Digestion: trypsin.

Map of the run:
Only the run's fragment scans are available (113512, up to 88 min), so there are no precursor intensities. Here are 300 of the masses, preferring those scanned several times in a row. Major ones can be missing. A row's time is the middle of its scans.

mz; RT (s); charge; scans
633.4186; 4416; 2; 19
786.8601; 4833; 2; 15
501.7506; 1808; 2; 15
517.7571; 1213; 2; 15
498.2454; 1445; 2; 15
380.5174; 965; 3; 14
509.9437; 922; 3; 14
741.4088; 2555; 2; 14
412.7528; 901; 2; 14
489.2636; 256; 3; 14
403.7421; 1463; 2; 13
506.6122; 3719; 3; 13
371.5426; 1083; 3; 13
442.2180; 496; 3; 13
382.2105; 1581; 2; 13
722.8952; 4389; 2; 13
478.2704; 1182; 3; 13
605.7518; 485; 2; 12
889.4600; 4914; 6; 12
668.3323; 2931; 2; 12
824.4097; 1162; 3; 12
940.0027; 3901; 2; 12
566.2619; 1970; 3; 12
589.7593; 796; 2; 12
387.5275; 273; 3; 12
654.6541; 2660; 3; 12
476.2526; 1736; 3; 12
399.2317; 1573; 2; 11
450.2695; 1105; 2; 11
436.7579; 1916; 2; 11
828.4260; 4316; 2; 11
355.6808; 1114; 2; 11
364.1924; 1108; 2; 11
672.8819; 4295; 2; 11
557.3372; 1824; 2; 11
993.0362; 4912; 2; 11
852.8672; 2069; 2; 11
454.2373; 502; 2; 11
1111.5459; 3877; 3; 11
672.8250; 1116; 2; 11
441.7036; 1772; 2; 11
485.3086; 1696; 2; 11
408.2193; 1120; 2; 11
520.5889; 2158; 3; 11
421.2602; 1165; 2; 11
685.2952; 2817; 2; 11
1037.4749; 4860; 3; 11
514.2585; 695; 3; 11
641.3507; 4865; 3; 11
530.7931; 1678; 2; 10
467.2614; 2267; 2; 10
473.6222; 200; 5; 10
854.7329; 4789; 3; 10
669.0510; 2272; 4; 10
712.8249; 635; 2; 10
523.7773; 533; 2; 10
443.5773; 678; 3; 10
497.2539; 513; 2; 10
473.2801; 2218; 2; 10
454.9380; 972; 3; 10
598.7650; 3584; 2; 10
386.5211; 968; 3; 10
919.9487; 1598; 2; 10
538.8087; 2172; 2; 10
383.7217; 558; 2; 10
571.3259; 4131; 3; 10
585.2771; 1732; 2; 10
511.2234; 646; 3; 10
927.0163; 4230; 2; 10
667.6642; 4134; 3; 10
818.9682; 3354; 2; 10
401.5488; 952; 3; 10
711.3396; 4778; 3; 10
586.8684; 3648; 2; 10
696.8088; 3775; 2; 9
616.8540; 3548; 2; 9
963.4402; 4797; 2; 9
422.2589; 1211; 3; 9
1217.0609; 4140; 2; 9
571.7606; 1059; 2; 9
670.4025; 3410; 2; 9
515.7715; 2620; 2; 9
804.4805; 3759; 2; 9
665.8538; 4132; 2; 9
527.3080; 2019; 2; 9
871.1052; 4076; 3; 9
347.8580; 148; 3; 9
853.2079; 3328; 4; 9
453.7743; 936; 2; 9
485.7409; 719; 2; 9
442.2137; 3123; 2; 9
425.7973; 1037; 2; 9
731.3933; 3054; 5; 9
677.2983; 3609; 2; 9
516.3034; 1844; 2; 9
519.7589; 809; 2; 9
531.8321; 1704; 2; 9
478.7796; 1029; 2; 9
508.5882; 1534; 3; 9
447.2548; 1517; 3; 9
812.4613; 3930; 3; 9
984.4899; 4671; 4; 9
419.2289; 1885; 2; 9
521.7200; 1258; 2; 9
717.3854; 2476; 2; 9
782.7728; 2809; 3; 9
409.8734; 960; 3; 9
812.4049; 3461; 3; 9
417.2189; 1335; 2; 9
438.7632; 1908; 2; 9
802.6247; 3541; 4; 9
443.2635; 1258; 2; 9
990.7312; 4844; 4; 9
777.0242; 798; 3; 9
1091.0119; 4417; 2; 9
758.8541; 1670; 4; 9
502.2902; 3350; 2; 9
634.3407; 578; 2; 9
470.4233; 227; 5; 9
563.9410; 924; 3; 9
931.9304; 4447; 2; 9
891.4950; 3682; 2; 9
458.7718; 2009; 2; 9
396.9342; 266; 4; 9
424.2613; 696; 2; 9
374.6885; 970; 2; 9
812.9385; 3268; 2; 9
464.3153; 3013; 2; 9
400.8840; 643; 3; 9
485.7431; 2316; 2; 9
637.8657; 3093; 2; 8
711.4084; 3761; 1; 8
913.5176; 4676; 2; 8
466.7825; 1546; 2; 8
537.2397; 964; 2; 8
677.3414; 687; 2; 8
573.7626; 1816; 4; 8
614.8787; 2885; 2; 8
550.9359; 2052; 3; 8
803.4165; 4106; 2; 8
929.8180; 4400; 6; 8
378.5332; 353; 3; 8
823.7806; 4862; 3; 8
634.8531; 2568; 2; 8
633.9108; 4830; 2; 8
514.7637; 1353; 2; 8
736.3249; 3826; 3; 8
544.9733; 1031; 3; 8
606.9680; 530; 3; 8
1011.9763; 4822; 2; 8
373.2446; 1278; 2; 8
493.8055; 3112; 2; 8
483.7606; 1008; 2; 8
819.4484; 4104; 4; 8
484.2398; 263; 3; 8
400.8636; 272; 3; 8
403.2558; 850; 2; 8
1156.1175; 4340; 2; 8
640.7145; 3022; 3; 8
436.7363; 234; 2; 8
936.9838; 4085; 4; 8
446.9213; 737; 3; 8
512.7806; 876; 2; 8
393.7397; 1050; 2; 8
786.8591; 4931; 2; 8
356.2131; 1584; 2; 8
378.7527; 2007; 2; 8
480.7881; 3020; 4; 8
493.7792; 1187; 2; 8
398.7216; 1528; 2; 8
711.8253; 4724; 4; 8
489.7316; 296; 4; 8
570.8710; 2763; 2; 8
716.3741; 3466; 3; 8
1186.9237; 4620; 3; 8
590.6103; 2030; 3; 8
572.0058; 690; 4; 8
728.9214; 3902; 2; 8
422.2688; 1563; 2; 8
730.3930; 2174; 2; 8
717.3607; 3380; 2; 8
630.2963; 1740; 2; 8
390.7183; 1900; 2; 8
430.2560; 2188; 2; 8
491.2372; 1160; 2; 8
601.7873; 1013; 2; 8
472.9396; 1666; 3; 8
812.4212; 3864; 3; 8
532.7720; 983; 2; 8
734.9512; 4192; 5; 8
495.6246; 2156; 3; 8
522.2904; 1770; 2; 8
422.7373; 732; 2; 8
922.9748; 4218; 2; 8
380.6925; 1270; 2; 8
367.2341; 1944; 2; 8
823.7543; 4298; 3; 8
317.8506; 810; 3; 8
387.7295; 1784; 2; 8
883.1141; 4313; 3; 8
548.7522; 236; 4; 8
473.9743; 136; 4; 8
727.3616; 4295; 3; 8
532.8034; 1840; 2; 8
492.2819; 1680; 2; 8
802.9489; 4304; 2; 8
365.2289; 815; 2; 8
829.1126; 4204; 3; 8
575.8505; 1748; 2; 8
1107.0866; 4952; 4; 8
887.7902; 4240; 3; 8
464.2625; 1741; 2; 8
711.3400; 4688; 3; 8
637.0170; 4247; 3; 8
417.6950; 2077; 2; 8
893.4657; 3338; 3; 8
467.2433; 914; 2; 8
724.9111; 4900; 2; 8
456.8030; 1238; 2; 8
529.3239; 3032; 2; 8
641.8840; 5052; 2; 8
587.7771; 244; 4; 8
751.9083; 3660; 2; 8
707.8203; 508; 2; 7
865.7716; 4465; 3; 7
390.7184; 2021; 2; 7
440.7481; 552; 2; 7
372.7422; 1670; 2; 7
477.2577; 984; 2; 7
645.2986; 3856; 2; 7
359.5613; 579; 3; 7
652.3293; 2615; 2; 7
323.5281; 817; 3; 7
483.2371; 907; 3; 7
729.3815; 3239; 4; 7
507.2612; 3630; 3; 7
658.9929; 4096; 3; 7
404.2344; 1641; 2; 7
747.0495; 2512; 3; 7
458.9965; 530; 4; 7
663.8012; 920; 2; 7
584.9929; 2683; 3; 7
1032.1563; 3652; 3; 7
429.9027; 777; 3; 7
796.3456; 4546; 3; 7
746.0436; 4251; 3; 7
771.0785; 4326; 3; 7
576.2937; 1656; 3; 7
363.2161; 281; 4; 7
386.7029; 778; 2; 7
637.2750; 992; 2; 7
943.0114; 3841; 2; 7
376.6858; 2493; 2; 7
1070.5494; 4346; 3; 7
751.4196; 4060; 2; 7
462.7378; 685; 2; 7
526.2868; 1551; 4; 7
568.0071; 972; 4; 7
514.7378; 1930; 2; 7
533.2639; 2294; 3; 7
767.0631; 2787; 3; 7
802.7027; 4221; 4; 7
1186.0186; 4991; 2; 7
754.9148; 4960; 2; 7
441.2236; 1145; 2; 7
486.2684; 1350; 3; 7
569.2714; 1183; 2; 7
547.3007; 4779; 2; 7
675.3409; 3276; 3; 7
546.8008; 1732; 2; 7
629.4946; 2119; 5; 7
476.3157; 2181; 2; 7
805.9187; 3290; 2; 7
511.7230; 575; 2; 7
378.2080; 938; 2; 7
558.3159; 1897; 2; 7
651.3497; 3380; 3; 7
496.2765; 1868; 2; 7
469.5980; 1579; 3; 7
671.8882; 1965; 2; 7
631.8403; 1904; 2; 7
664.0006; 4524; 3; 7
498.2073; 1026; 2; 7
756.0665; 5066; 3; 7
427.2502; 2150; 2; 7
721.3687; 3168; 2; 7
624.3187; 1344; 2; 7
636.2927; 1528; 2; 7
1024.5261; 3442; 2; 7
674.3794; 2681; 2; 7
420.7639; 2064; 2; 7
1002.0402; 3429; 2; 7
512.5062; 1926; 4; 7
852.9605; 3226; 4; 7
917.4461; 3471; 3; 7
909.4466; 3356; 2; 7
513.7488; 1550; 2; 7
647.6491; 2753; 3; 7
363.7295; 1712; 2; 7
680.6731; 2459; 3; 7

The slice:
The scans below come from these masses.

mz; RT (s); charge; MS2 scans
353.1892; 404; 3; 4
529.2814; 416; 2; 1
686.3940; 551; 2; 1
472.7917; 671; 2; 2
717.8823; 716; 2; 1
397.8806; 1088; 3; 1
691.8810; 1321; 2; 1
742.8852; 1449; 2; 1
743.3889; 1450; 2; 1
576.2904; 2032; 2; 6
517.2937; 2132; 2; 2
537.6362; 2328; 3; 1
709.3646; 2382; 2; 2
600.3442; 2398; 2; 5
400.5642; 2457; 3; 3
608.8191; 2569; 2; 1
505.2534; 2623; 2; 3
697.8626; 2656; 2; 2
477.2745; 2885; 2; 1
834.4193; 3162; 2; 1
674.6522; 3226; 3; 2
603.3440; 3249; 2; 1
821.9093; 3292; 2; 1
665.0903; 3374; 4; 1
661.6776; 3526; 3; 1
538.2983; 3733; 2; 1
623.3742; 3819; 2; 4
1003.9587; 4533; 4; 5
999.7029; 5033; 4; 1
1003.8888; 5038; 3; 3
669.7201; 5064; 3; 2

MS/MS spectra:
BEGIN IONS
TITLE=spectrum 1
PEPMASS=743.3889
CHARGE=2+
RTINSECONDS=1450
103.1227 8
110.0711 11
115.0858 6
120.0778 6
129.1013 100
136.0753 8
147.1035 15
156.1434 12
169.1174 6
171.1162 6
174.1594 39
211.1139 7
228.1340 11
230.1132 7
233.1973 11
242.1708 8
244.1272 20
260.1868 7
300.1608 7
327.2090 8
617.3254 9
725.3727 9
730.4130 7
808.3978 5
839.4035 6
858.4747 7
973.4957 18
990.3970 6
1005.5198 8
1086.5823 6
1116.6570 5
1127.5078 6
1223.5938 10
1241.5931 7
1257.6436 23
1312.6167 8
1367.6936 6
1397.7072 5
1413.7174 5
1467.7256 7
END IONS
Peak annotations: 129.1013 y1-H2O | 228.1340 b2 | 617.3254 y5 | 730.4130 y6 | 858.4747 y7 | 973.4957 y8 | 1086.5823 y9 | 1257.6436 y11 | 1367.6936 y12-H2O
Best candidate: VQGNLDQLNQDLK with an M+1 precursor
Est. probability: 0.99
Could also be: none in contention

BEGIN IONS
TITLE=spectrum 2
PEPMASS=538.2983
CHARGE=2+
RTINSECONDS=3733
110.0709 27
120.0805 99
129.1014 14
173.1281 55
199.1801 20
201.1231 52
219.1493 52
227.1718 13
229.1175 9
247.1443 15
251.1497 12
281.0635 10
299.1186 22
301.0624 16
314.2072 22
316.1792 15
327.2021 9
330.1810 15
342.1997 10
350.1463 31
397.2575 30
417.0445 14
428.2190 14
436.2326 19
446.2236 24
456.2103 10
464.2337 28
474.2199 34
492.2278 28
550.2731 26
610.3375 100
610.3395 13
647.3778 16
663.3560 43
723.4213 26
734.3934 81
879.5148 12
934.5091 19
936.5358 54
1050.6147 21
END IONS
Peak annotations: 120.0805 imm F | 201.1231 a2 | 229.1175 b2 | 314.2072 a3 | 342.1997 b3 | 436.2326 y4 | 550.2731 y5 | 663.3560 y6 | 734.3934 y7 | 934.5091 y9
Best candidate: [Acetyl]-VSIAINGFGR
Est. probability: 0.99
Could also be: none in contention

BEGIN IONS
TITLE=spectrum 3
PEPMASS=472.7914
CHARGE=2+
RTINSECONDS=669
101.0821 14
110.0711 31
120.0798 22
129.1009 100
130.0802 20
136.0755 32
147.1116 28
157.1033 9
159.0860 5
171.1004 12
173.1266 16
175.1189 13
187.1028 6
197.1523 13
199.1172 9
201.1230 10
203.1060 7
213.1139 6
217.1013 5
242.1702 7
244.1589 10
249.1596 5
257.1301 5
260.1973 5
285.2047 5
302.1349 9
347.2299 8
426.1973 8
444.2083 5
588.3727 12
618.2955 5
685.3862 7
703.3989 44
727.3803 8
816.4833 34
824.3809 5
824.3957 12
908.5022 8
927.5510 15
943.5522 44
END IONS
Peak annotations: 129.1009 y1-H2O | 147.1116 y1 | 260.1973 y2 | 347.2299 y3 | 444.2083 internal-DLQS | 588.3727 y5 | 685.3862 b6 | 703.3989 y6 | 816.4833 y7
Best candidate: KIDLQSIK
Est. probability: 0.99
Could also be: none in contention

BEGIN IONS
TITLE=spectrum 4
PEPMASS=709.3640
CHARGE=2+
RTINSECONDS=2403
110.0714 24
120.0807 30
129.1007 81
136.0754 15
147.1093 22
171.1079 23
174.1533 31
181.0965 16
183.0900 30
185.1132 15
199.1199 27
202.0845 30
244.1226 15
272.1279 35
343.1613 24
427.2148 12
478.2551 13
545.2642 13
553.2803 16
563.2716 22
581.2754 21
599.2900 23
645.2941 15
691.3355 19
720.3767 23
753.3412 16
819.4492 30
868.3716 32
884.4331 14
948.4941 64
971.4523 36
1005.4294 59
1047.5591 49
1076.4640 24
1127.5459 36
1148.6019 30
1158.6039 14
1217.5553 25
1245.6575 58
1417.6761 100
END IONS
Peak annotations: nothing assigned
Best candidate: unassigned

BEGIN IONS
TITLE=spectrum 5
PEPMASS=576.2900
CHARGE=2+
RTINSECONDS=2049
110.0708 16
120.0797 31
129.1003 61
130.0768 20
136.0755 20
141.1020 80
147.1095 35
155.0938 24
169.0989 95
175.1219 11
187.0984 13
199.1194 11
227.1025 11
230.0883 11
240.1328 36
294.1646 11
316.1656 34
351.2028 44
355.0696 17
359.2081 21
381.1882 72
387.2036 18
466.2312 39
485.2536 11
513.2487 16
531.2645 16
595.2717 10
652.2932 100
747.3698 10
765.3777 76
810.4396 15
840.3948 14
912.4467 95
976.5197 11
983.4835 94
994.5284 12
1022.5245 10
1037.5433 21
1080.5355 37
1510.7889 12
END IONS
Peak annotations: 120.0797 imm F | 141.1020 a2 | 169.0989 b2 | 240.1328 b3 | 316.1656 internal-PAF | 351.2028 y3 | 359.2081 a4 | 387.2036 b4 | 466.2312 y4 | 595.2717 y5 | 652.2932 y6 | 747.3698 y7-H2O | 765.3777 y7 | 840.3948 b9-H2O | 912.4467 y8 | 983.4835 y9 | 1080.5355 y10
Best candidate: APAFIGEN[Deamidated]GFK
Est. probability: 0.99
Could also be: none in contention

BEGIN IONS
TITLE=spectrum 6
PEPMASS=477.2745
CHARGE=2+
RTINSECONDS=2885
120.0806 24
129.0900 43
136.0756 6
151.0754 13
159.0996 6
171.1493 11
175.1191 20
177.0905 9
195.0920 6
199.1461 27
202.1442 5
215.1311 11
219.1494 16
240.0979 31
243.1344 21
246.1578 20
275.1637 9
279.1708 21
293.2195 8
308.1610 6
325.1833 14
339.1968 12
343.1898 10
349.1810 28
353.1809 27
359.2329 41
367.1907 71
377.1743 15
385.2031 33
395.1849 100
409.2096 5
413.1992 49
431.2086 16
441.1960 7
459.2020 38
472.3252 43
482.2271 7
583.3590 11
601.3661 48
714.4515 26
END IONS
Peak annotations: 175.1191 y1 | 240.0979 b2 | 246.1578 y2 | 325.1833 a3 | 353.1809 b3 | 472.3252 y4 | 482.2271 b4 | 583.3590 y5-H2O | 601.3661 y5 | 714.4515 y6
Best candidate: [Gln->pyro-Glu]-QQLEILAR
Est. probability: 0.99
Could also be: none in contention

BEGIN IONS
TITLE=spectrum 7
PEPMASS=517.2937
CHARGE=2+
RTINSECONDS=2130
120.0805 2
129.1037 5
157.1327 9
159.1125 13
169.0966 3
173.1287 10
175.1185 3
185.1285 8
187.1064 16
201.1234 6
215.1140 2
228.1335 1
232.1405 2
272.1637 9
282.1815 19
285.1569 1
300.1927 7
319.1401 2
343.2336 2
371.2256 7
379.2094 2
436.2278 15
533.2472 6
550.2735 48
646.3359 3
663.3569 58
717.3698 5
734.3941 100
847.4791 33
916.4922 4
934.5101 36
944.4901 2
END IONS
Compared with scan 2, this peptide measures about 42.01 Da lighter. Recurring here: scan 2's y4, y5, y6, y7 and y9. Moved by the same mass: that scan's b2 to 187.1064, b3 to 300.1927.
Peak annotations: 120.0805 imm F | 157.1327 internal-IA-CO | 159.1125 a2 | 169.0966 b2-H2O | 173.1287 internal-SI-CO | 175.1185 y1 | 185.1285 internal-IA | 187.1064 b2 | 201.1234 internal-SI | 215.1140 y2-NH3 | 228.1335 internal-IN | 232.1405 y2 | 282.1815 b3-H2O | 285.1569 internal-ING | 300.1927 b3 | 319.1401 internal-NGF | 343.2336 a4 | 371.2256 b4 | 379.2094 y3 | 436.2278 y4 | 533.2472 y5-NH3 | 550.2735 y5 | 646.3359 y6-NH3 | 663.3569 y6 | 717.3698 y7-NH3 | 734.3941 y7 | 847.4791 y8 | 916.4922 y9-H2O | 934.5101 y9
Best candidate: VSIAINGFGR
Est. probability: 0.99
Could also be: none in contention

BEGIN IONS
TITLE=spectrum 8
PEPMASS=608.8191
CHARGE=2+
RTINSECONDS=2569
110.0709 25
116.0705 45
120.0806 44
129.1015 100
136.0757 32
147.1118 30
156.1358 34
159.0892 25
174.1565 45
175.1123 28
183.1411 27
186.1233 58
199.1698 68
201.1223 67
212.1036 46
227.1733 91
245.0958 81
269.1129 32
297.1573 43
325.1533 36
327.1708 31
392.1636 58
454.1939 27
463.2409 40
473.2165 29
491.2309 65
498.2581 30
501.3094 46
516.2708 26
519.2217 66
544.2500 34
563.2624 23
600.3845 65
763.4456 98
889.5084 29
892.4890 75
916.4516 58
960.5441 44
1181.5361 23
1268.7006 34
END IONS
Peak annotations: 136.0757 imm Y | 297.1573 a3 | 325.1533 b3 | 454.1939 b4 | 501.3094 y4 | 600.3845 y5 | 763.4456 y6 | 892.4890 y7
Best candidate: [Gln->pyro-Glu]-QNVEYVNIVR
Est. probability: 0.90
Could also be: none in contention

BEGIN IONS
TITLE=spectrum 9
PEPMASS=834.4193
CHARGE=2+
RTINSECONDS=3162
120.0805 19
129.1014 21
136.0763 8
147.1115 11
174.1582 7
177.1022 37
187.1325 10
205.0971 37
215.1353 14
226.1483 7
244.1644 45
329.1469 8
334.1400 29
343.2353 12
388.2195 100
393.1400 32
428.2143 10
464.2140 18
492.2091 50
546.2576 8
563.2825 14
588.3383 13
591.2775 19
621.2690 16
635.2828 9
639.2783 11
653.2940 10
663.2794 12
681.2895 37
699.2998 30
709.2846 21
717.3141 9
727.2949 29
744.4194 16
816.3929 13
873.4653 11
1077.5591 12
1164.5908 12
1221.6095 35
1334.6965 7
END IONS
Peak annotations: 120.0805 imm F | 129.1014 y1-H2O | 147.1115 y1 | 177.1022 a2 | 205.0971 b2 | 334.1400 b3 | 388.2195 y4 | 563.2825 a6 | 588.3383 y6 | 591.2775 b6 | 744.4194 y8 | 873.4653 y9 | 1077.5591 y11 | 1164.5908 y12 | 1221.6095 y13 | 1334.6965 y14
Best candidate: GFEIGSGFEGVSIPGSK
Est. probability: 0.99
Could also be: none in contention

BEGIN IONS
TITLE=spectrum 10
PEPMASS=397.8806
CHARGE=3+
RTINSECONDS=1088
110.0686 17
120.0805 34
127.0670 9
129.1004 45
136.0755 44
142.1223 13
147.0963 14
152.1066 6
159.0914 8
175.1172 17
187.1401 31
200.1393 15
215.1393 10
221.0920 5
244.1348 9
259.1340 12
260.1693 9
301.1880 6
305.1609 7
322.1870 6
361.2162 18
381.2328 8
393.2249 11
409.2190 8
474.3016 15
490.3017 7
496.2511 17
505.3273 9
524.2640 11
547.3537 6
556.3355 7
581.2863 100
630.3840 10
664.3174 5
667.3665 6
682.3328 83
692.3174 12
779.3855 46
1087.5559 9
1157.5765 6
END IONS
Peak annotations: 120.0805 imm F | 159.0914 imm W | 175.1172 y1 | 200.1393 a2 | 305.1609 y2-NH3 | 322.1870 y2 | 409.2190 y3 | 496.2511 y4 | 664.3174 y5-H2O | 682.3328 y5 | 779.3855 y6
Best candidate: NIGKPWSSFR
Est. probability: 0.99
Could also be: none in contention

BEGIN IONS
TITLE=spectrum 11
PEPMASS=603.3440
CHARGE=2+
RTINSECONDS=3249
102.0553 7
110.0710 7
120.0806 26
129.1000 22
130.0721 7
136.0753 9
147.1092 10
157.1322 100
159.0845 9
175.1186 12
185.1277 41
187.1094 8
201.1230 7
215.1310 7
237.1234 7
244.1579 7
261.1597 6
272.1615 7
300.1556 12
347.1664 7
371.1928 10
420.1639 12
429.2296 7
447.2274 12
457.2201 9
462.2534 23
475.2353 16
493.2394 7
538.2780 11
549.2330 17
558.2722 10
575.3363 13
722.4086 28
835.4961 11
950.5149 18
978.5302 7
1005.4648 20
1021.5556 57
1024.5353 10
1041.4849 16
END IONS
Peak annotations: 102.0553 imm E | 120.0806 imm F | 157.1322 a2 | 185.1277 b2 | 201.1230 internal-IS | 261.1597 internal-IF | 300.1556 internal-IAD | 371.1928 b4 | 462.2534 y4 | 575.3363 y5 | 722.4086 y6 | 835.4961 y7 | 950.5149 y8 | 1021.5556 y9
Best candidate: AIADIFISVEK
Est. probability: 0.99
Could also be: none in contention

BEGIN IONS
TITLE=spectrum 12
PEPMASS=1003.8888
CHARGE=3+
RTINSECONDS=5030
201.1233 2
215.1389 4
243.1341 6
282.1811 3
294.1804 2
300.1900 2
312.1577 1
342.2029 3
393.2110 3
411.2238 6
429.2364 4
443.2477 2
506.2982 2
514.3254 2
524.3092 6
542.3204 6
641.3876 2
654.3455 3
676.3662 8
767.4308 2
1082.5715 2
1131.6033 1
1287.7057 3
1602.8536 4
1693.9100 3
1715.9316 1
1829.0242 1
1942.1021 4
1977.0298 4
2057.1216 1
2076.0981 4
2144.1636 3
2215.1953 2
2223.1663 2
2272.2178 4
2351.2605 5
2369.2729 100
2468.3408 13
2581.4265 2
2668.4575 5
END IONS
Peak annotations: 201.1233 internal-SL | 215.1389 a2 | 243.1341 b2 | 282.1811 internal-LVS-H2O | 294.1804 y2 | 300.1900 internal-LVS | 342.2029 b3 | 411.2238 b4-H2O | 429.2364 b4 | 514.3254 a5 | 524.3092 b5-H2O | 542.3204 b5 | 641.3876 b6 | 676.3662 y6 | 1131.6033 y11 | 1287.7057 y12 | 1602.8536 y15 | 1715.9316 y16 | 1829.0242 y17 | 1942.1021 y18 | 2057.1216 y19 | 2144.1636 y20 | 2215.1953 y21 | 2272.2178 y22 | 2351.2605 y23-H2O | 2369.2729 y23 | 2468.3408 y24 | 2581.4265 y25 | 2668.4575 y26
Best candidate: ELVSLVPGASDLLISLDRPTGSLPGEVFK
Est. probability: 0.99
Could also be: none in contention

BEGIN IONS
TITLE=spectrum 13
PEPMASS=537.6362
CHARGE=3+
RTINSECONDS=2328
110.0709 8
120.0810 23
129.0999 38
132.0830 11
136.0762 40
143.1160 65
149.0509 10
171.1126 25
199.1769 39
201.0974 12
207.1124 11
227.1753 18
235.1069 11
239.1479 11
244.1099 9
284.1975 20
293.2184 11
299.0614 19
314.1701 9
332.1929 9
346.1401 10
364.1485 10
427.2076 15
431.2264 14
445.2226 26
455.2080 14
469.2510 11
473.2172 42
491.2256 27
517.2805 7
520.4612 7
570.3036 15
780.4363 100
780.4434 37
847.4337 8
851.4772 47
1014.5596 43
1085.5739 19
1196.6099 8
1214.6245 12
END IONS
Peak annotations: 110.0709 imm H | 136.0762 imm Y | 143.1160 a2 | 171.1126 b2 | 207.1124 internal-AY-CO | 227.1753 internal-IL | 235.1069 internal-AY | 284.1975 b3 | 314.1701 internal-IEA | 332.1929 y3 | 346.1401 internal-EAY-H2O | 364.1485 internal-EAY | 469.2510 y4 | 570.3036 y5 | 780.4363 y7 | 851.4772 y8 | 1085.5739 y10 | 1196.6099 y11-H2O | 1214.6245 y11
Best candidate: GILIEAYAPLTHGQK
Est. probability: 0.99
Could also be: none in contention

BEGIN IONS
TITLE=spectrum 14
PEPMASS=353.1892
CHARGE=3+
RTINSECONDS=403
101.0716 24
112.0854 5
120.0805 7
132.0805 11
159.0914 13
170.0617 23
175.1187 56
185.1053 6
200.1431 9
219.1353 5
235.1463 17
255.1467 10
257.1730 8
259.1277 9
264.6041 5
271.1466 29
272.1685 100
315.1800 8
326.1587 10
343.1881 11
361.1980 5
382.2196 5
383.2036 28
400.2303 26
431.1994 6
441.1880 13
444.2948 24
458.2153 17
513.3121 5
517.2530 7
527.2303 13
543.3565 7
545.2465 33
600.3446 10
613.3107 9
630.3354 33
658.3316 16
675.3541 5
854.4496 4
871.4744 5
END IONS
Peak annotations: 101.0716 imm Q | 112.0854 imm R-NH3 | 159.0914 imm W | 175.1187 y1 | 255.1467 y2-NH3 | 272.1685 y2 | 326.1587 b2-NH3 | 343.1881 b2 | 382.2196 y3-H2O | 383.2036 y3-NH3 | 400.2303 y3 | 441.1880 b3-NH3 | 458.2153 b3 | 513.3121 y4 | 517.2530 a4 | 527.2303 b4-H2O | 545.2465 b4 | 600.3446 y5 | 630.3354 a5 | 658.3316 b5 | 854.4496 y7-NH3 | 871.4744 y7
Best candidate: WRDSLQPR
Est. probability: 0.99
Could also be: none in contention

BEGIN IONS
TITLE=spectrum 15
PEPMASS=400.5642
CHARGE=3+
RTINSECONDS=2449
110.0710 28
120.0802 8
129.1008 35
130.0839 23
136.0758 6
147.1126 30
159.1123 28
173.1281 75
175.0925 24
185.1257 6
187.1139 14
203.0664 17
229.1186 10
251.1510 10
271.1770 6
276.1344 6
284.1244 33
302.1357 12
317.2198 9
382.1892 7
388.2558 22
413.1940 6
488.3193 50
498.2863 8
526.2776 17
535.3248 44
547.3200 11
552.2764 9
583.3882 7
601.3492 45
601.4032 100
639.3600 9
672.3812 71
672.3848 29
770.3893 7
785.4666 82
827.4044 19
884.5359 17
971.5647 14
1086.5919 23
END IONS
Peak annotations: 110.0710 imm H | 120.0802 imm F | 129.1008 y1-H2O | 130.0839 y1-NH3 | 147.1126 y1 | 159.1123 y3^2 | 203.0664 internal-DS | 229.1186 b2 | 251.1510 internal-LH | 276.1344 internal-FAG | 284.1244 internal-DSV-H2O | 302.1357 internal-DSV | 317.2198 y3 | 388.2558 y4 | 413.1940 internal-HFAG | 535.3248 y5 | 672.3812 y6 | 785.4666 y7 | 884.5359 y8 | 971.5647 y9 | 1086.5919 y10
Best candidate: IDSVLHFAGLK
Est. probability: 0.98
Could also be: none in contention

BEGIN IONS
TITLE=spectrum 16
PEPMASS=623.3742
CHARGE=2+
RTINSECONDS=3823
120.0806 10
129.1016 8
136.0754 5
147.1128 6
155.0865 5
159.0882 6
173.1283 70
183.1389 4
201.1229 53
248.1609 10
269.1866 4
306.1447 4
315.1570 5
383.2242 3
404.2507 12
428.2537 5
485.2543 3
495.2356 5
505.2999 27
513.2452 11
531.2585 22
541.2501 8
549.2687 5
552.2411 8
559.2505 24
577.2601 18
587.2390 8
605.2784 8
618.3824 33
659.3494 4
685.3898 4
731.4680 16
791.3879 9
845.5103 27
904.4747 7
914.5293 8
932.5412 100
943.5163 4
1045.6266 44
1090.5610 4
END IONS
Peak annotations: 129.1016 y1-H2O | 147.1128 y1 | 173.1283 a2 | 201.1229 b2 | 248.1609 y2 | 404.2507 y4 | 428.2537 internal-LISN | 505.2999 y5 | 618.3824 y6 | 731.4680 y7 | 845.5103 y8 | 914.5293 y9-H2O | 932.5412 y9 | 1045.6266 y10
Best candidate: SLISNLITGVTK
Est. probability: 0.99
Could also be: none in contention

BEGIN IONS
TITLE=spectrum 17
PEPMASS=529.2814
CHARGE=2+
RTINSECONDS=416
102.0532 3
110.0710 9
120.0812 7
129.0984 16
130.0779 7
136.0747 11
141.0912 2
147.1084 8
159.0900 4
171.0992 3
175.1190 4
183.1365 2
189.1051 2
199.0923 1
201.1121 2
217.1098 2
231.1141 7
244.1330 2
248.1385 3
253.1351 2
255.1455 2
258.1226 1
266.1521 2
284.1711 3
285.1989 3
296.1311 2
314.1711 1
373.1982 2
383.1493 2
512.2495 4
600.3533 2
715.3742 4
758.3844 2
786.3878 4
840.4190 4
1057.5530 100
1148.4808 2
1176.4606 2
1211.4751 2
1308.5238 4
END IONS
Peak annotations: 159.0900 imm W | 175.1190 y1 | 255.1455 y2-NH3 | 600.3533 y5 | 715.3742 y6 | 786.3878 b6 | 1057.5530 p
Best candidate: WRDSLQPR
Est. probability: 0.90
Could also be: none in contention

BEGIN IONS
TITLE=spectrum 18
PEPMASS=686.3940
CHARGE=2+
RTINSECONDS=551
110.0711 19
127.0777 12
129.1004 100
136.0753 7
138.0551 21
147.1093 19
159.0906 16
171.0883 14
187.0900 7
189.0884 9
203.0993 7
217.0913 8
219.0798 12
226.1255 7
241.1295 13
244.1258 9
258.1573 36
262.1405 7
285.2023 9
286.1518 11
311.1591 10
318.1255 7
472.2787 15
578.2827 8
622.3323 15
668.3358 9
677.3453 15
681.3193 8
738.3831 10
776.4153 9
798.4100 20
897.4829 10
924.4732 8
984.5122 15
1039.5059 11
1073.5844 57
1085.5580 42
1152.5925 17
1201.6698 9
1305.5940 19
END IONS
Peak annotations: 578.2827 y6 | 677.3453 y7 | 776.4153 y8 | 1073.5844 y11 | 1201.6698 y12
Best candidate: GLKPTVVVSAEGSK
Est. probability: 0.90
Could also be: none in contention

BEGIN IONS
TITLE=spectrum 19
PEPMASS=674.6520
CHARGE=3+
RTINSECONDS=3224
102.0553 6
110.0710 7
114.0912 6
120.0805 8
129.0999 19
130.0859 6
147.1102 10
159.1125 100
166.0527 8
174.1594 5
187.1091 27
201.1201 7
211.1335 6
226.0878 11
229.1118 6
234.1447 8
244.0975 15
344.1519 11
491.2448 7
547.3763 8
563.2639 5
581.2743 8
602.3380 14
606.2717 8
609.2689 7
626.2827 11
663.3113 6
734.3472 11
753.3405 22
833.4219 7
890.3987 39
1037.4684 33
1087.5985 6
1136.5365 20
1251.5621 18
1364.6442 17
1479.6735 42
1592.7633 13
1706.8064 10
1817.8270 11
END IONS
Peak annotations: 102.0553 imm E | 110.0710 imm H | 120.0805 imm F | 130.0859 y1-NH3 | 147.1102 y1 | 159.1125 a2 | 187.1091 b2 | 234.1447 y2 | 491.2448 y4 | 606.2717 y5 | 626.2827 y10^2 | 753.3405 y6 | 890.3987 y7 | 1037.4684 y8 | 1136.5365 y9 | 1251.5621 y10 | 1364.6442 y11 | 1479.6735 y12 | 1592.7633 y13 | 1706.8064 y14 | 1817.8270 y15-H2O
Best candidate: SVENIDLDVFHFDEQSK
Est. probability: 0.99
Could also be: none in contention

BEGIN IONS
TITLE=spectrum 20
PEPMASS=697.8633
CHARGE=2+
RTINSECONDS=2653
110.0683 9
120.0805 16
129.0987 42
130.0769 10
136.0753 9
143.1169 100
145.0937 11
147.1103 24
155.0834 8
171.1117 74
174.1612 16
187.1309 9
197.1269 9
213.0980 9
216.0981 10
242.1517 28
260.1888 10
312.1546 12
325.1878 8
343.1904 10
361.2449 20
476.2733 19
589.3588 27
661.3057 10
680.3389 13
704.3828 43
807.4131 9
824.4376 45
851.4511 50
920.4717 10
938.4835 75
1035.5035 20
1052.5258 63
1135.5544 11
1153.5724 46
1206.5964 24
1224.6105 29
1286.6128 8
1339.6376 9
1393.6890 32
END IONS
Peak annotations: 120.0805 imm F | 143.1169 a2 | 147.1103 y1 | 171.1117 b2 | 216.0981 internal-TN | 242.1517 b3 | 325.1878 b4-H2O | 361.2449 y3 | 476.2733 y4 | 589.3588 y5 | 704.3828 y6 | 851.4511 y7 | 920.4717 y8-H2O | 938.4835 y8 | 1035.5035 y9-NH3 | 1052.5258 y9 | 1135.5544 y10-H2O | 1153.5724 y10 | 1206.5964 y11-H2O | 1224.6105 y11
Best candidate: GLATNSFDLDTLK
Est. probability: 0.99
Could also be: none in contention

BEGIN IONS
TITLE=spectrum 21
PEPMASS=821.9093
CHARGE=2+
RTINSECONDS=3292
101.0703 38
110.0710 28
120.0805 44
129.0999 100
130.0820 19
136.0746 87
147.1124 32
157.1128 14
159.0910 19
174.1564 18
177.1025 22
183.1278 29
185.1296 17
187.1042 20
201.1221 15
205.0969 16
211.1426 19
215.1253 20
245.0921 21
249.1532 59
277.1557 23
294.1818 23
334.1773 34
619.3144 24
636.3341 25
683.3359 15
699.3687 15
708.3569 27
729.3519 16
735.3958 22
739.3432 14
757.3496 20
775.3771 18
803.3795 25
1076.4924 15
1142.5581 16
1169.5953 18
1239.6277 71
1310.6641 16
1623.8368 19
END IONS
Peak annotations: 101.0703 imm Q | 120.0805 imm F | 136.0746 imm Y | 147.1124 y1 | 177.1025 a2 | 205.0969 b2 | 699.3687 y5 | 1142.5581 y9 | 1239.6277 y10 | 1310.6641 y11
Best candidate: GFQAPNDTLFELYK
Est. probability: 0.90
Could also be: none in contention

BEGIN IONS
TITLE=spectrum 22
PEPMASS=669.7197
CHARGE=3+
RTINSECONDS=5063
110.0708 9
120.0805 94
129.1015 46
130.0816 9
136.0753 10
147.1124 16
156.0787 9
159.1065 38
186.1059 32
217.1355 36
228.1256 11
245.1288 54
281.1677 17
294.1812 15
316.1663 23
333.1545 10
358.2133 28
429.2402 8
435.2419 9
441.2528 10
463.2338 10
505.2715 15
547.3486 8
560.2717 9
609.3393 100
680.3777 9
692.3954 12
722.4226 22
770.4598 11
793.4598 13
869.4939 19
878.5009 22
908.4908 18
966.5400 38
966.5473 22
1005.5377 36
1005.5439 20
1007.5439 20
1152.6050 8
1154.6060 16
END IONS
Peak annotations: 120.0805 imm F | 129.1015 y1-H2O | 147.1124 y1 | 294.1812 y2 | 316.1663 internal-APF | 358.2133 internal-PFI | 435.2419 y7^2 | 441.2528 y3 | 463.2338 internal-PAFF | 609.3393 y5 | 722.4226 y6 | 770.4598 b7 | 869.4939 y7 | 966.5473 y8
Best candidate: GKPFILNLSAPFIPAFFK
Est. probability: 0.90
Could also be: none in contention

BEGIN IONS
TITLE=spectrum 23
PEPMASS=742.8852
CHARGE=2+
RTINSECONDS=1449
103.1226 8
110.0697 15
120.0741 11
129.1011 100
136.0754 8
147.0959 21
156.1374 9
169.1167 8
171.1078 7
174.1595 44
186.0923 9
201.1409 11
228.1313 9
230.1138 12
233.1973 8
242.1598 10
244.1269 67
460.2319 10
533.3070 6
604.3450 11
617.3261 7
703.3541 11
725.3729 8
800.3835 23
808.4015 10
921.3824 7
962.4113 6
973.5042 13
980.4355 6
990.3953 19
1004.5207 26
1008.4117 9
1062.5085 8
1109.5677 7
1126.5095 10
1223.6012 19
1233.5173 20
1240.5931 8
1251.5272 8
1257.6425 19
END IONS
Peak annotations: 129.1011 y1-H2O | 228.1313 b2 | 617.3261 y5 | 973.5042 y8 | 1240.5931 y11-NH3 | 1257.6425 y11
Best candidate: VQGNLDQLNQDLK
Est. probability: 0.90
Could also be: none in contention

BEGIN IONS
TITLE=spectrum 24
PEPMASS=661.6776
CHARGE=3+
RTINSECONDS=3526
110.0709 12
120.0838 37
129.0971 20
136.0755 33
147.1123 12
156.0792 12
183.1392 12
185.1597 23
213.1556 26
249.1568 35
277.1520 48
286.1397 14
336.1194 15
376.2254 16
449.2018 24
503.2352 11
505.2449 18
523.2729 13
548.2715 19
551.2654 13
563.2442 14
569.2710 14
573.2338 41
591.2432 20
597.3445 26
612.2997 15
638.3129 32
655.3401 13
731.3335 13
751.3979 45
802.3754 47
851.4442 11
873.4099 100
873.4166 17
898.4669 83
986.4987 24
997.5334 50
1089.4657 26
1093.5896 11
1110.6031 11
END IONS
Peak annotations: 136.0755 imm Y | 147.1123 y1 | 505.2449 b4 | 638.3129 y5 | 731.3335 b6 | 751.3979 y6 | 802.3754 b7 | 873.4099 b8 | 898.4669 y7 | 986.4987 b9 | 997.5334 y8 | 1093.5896 y9-NH3 | 1110.6031 y9
Best candidate: NFKDPEAAIVFINDYVK
Est. probability: 0.99
Could also be: none in contention

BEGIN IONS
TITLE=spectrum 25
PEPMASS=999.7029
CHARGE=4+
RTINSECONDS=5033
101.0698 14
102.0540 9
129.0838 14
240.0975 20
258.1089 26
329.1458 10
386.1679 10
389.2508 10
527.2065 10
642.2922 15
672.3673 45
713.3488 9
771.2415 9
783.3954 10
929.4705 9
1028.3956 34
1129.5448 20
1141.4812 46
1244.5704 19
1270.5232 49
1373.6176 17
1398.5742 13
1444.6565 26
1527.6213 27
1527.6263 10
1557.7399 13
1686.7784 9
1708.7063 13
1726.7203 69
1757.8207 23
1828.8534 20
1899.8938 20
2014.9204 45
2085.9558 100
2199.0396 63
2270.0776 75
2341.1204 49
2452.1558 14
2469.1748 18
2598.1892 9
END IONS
Peak annotations: 101.0698 imm Q | 102.0540 imm E | 240.0975 internal-EQ-H2O | 258.1089 internal-EQ | 329.1458 internal-EQA | 386.1679 internal-QEQ | 389.2508 y3 | 672.3673 y6 | 783.3954 y7-NH3 | 929.4705 y8 | 1028.3956 b9 | 1129.5448 y10 | 1141.4812 b10 | 1244.5704 y11 | 1270.5232 b11 | 1373.6176 y12 | 1398.5742 b12 | 1444.6565 y13 | 1527.6213 b13 | 1557.7399 y14 | 1686.7784 y15 | 1708.7063 b15-H2O | 1726.7203 b15 | 1757.8207 y16 | 1828.8534 y17 | 1899.8938 y18 | 2014.9204 y19 | 2085.9558 y20 | 2199.0396 y21 | 2270.0776 y22 | 2341.1204 y23 | 2452.1558 y24-NH3 | 2469.1748 y24
Best candidate: [Gln->pyro-Glu]-QGWGDDEKELEQEQAAIADAAAELAEDAEEQPADNKK
Est. probability: 0.99
Could also be: none in contention

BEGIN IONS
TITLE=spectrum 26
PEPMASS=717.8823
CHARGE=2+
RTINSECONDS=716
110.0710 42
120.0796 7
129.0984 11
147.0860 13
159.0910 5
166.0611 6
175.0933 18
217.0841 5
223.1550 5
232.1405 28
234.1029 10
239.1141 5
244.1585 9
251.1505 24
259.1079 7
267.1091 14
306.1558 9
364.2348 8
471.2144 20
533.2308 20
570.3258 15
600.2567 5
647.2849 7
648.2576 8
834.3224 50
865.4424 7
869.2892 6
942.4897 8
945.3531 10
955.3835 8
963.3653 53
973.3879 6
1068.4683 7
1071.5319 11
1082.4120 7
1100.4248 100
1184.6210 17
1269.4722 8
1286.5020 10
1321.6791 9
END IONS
Peak annotations: 110.0710 imm H | 223.1550 a2 | 251.1505 b2 | 364.2348 b3 | 570.3258 y5 | 865.4424 b8 | 942.4897 y9 | 1071.5319 y10 | 1184.6210 y11 | 1321.6791 y12
Best candidate: LHLEGSEVPQTPK
Est. probability: 0.90
Could also be: none in contention

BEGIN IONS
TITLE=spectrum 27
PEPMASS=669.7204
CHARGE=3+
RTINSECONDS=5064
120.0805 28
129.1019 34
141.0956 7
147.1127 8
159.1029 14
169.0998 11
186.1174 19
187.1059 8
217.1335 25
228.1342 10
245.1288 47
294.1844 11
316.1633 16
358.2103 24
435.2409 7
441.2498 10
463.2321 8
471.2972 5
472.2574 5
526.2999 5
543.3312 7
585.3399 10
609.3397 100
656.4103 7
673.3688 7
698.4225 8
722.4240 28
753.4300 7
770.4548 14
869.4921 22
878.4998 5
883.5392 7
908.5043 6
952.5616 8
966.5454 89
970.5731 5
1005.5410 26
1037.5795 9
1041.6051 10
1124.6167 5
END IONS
The same precursor as scan 22 and at about the same time. Shared peaks include that scan's b7, y1, y2, y3, y5, y6, y7 and y8.
Peak annotations: 120.0805 imm F | 129.1019 y1-H2O | 147.1127 y1 | 169.0998 b2-NH3 | 217.1335 internal-PF-CO | 228.1342 internal-LN | 245.1288 internal-PF | 294.1844 y2 | 316.1633 internal-APF | 358.2103 internal-PFI | 441.2498 y3 | 463.2321 internal-PAFF | 471.2972 internal-PFIL | 526.2999 b5-NH3 | 543.3312 b5 | 585.3399 internal-PFILN | 609.3397 y5 | 656.4103 b6 | 673.3688 internal-PFIPAF | 698.4225 internal-PFILNL | 722.4240 y6 | 753.4300 b7-NH3 | 770.4548 b7 | 869.4921 y7 | 883.5392 b8 | 952.5616 b9-H2O | 966.5454 y8 | 970.5731 b9 | 1037.5795 y9 | 1041.6051 b10 | 1124.6167 y10
Best candidate: GKPFILNLSAPFIPAFFK
Est. probability: 0.99
Could also be: none in contention

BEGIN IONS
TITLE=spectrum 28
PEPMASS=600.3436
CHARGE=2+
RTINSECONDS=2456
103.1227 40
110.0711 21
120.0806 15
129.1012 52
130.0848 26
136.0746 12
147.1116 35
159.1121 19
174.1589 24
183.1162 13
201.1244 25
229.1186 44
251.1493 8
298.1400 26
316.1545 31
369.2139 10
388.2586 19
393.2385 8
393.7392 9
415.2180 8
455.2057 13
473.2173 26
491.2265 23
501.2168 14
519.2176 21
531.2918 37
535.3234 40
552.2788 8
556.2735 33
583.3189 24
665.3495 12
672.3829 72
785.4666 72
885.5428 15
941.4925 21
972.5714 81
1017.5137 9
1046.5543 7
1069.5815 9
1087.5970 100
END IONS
The same neutral mass as scan 15, at another charge and at about the same time. The peaks in common include scan 15's b2, y1, y4, y5, y6 and y7.
Peak annotations: 110.0711 imm H | 120.0806 imm F | 129.1012 y1-H2O | 130.0848 y1-NH3 | 147.1116 y1 | 201.1244 a2 | 229.1186 b2 | 251.1493 internal-LH | 298.1400 b3-H2O | 316.1545 b3 | 388.2586 y4 | 393.2385 y7^2 | 415.2180 b4 | 535.3234 y5 | 665.3495 b6 | 672.3829 y6 | 785.4666 y7 | 1069.5815 y10-NH3
Best candidate: IDSVLHFAGLK
Est. probability: 0.98
Could also be: none in contention

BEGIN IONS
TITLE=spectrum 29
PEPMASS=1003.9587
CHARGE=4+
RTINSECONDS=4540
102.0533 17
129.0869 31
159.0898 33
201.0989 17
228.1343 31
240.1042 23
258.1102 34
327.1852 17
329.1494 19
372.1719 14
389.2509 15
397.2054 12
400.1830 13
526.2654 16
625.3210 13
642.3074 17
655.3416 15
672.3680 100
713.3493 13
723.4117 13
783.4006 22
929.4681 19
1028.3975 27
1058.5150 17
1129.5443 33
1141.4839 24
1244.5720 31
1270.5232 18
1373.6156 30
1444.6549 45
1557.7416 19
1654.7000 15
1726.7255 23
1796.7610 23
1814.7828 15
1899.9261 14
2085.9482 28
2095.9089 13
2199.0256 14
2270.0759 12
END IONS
Compared with scan 25, the neutral mass is about 17.02 Da heavier. Recurring here: that scan's y10, y11, y12, y13, y14, y20, y21 and y22.
Peak annotations: 159.0898 imm W | 258.1102 internal-EQ | 389.2509 y3 | 400.1830 internal-EQAA | 526.2654 internal-PADNK | 655.3416 y6-NH3 | 672.3680 y6 | 783.4006 y7-NH3 | 929.4681 y8 | 1028.3975 b9-NH3 | 1058.5150 y9 | 1129.5443 y10 | 1141.4839 b10-NH3 | 1244.5720 y11 | 1270.5232 b11-NH3 | 1373.6156 y12 | 1444.6549 y13 | 1557.7416 y14 | 1654.7000 b14-H2O | 1726.7255 b15-NH3 | 1796.7610 b16-H2O | 1814.7828 b16 | 2085.9482 y20 | 2095.9089 b19-H2O | 2199.0256 y21 | 2270.0759 y22
Best candidate: QGWGDDEKELEQEQAAIADAAAELAEDAEEQPADNKK
Est. probability: 0.90
Could also be: none in contention

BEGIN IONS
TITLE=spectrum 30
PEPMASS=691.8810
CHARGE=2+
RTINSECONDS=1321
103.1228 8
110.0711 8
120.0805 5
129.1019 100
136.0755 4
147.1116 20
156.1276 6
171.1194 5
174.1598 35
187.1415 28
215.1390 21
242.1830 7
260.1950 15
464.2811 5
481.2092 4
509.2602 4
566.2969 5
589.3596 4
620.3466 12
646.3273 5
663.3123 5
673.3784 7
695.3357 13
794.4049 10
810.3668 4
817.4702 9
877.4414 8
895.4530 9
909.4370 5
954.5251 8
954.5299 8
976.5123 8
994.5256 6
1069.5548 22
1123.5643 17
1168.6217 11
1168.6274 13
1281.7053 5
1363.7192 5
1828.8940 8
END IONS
Peak annotations: 110.0711 imm H | 129.1019 y1-H2O | 147.1116 y1 | 187.1415 a2 | 215.1390 b2 | 260.1950 y2 | 566.2969 b5 | 589.3596 y5 | 695.3357 b6 | 794.4049 b7 | 817.4702 y7 | 877.4414 b8-H2O | 895.4530 b8 | 954.5251 y8 | 976.5123 b9-H2O | 994.5256 b9 | 1069.5548 y9 | 1123.5643 b10 | 1168.6217 y10 | 1281.7053 y11
Best candidate: TLVDHEVTVELK
Est. probability: 0.99
Could also be: none in contention

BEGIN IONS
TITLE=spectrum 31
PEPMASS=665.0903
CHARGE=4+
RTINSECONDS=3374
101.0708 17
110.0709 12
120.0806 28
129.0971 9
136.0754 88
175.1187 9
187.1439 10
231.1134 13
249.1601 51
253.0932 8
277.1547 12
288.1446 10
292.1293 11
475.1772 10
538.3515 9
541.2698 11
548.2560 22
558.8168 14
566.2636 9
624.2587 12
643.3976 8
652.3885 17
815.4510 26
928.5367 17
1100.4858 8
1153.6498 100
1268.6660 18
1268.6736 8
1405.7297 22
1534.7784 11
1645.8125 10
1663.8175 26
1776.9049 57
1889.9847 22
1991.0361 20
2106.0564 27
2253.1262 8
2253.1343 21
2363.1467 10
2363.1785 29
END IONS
Peak annotations: 101.0708 imm Q | 110.0709 imm H | 120.0806 imm F | 136.0754 imm Y | 175.1187 y1 | 249.1601 a2 | 253.0932 internal-HD | 277.1547 b2 | 292.1293 internal-YQ | 652.3885 y5 | 815.4510 y6 | 928.5367 y7 | 1153.6498 y9 | 1268.6736 y10 | 1405.7297 y11 | 1534.7784 y12 | 1645.8125 y13-H2O | 1663.8175 y13 | 1776.9049 y14 | 1889.9847 y15 | 1991.0361 y16 | 2106.0564 y17 | 2253.1262 y18 | 2363.1785 y19-H2O
Best candidate: LYQFDTLLEEHDPQLYNHLLR
Est. probability: 0.99
Could also be: none in contention

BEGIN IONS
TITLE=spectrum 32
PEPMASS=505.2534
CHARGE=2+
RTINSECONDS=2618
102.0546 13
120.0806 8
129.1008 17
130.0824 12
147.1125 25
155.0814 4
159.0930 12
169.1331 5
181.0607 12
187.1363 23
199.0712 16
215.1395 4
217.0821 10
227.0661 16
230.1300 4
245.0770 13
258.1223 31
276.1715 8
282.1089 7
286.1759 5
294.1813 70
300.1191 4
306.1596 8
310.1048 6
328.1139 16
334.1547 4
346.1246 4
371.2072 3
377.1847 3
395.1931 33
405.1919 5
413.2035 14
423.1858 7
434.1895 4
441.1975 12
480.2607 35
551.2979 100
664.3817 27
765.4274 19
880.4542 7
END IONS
Peak annotations: 102.0546 a1 | 120.0806 imm F | 129.1008 y1-H2O | 147.1125 y1 | 159.0930 imm W | 215.1395 internal-TI | 217.0821 a2 | 227.0661 b2-H2O | 230.1300 internal-AW-CO | 245.0770 b2 | 258.1223 internal-AW | 276.1715 y2-H2O | 286.1759 internal-TIA | 294.1813 y2 | 306.1596 internal-WF-CO | 328.1139 b3-H2O | 334.1547 internal-WF | 346.1246 b3 | 371.2072 internal-IAW | 405.1919 internal-AWF | 441.1975 b4-H2O | 480.2607 y3 | 551.2979 y4 | 664.3817 y5 | 765.4274 y6 | 880.4542 y7
Best candidate: EDTIAWFK
Est. probability: 0.99
Could also be: none in contention

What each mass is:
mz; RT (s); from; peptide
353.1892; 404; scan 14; WRDSLQPR
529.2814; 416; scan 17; WRDSLQPR
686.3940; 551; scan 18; GLKPTVVVSAEGSK
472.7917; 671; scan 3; KIDLQSIK
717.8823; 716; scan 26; LHLEGSEVPQTPK
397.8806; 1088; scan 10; NIGKPWSSFR
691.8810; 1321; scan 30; TLVDHEVTVELK
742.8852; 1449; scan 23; VQGNLDQLNQDLK
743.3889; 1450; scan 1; VQGNLDQLNQDLK with an M+1 precursor
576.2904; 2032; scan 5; APAFIGEN[Deamidated]GFK
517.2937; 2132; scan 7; VSIAINGFGR
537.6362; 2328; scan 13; GILIEAYAPLTHGQK
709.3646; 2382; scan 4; unknown
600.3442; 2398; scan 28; IDSVLHFAGLK
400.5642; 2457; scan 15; IDSVLHFAGLK
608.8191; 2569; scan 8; [Gln->pyro-Glu]-QNVEYVNIVR
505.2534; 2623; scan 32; EDTIAWFK
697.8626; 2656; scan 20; GLATNSFDLDTLK
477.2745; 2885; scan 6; [Gln->pyro-Glu]-QQLEILAR
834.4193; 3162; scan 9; GFEIGSGFEGVSIPGSK
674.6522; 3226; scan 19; SVENIDLDVFHFDEQSK
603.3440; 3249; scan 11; AIADIFISVEK
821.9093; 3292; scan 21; GFQAPNDTLFELYK
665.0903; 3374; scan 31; LYQFDTLLEEHDPQLYNHLLR
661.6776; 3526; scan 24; NFKDPEAAIVFINDYVK
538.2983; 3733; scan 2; [Acetyl]-VSIAINGFGR
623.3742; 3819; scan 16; SLISNLITGVTK
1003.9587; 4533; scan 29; QGWGDDEKELEQEQAAIADAAAELAEDAEEQPADNKK
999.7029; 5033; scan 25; [Gln->pyro-Glu]-QGWGDDEKELEQEQAAIADAAAELAEDAEEQPADNKK
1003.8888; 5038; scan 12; ELVSLVPGASDLLISLDRPTGSLPGEVFK
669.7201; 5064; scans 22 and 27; GKPFILNLSAPFIPAFFK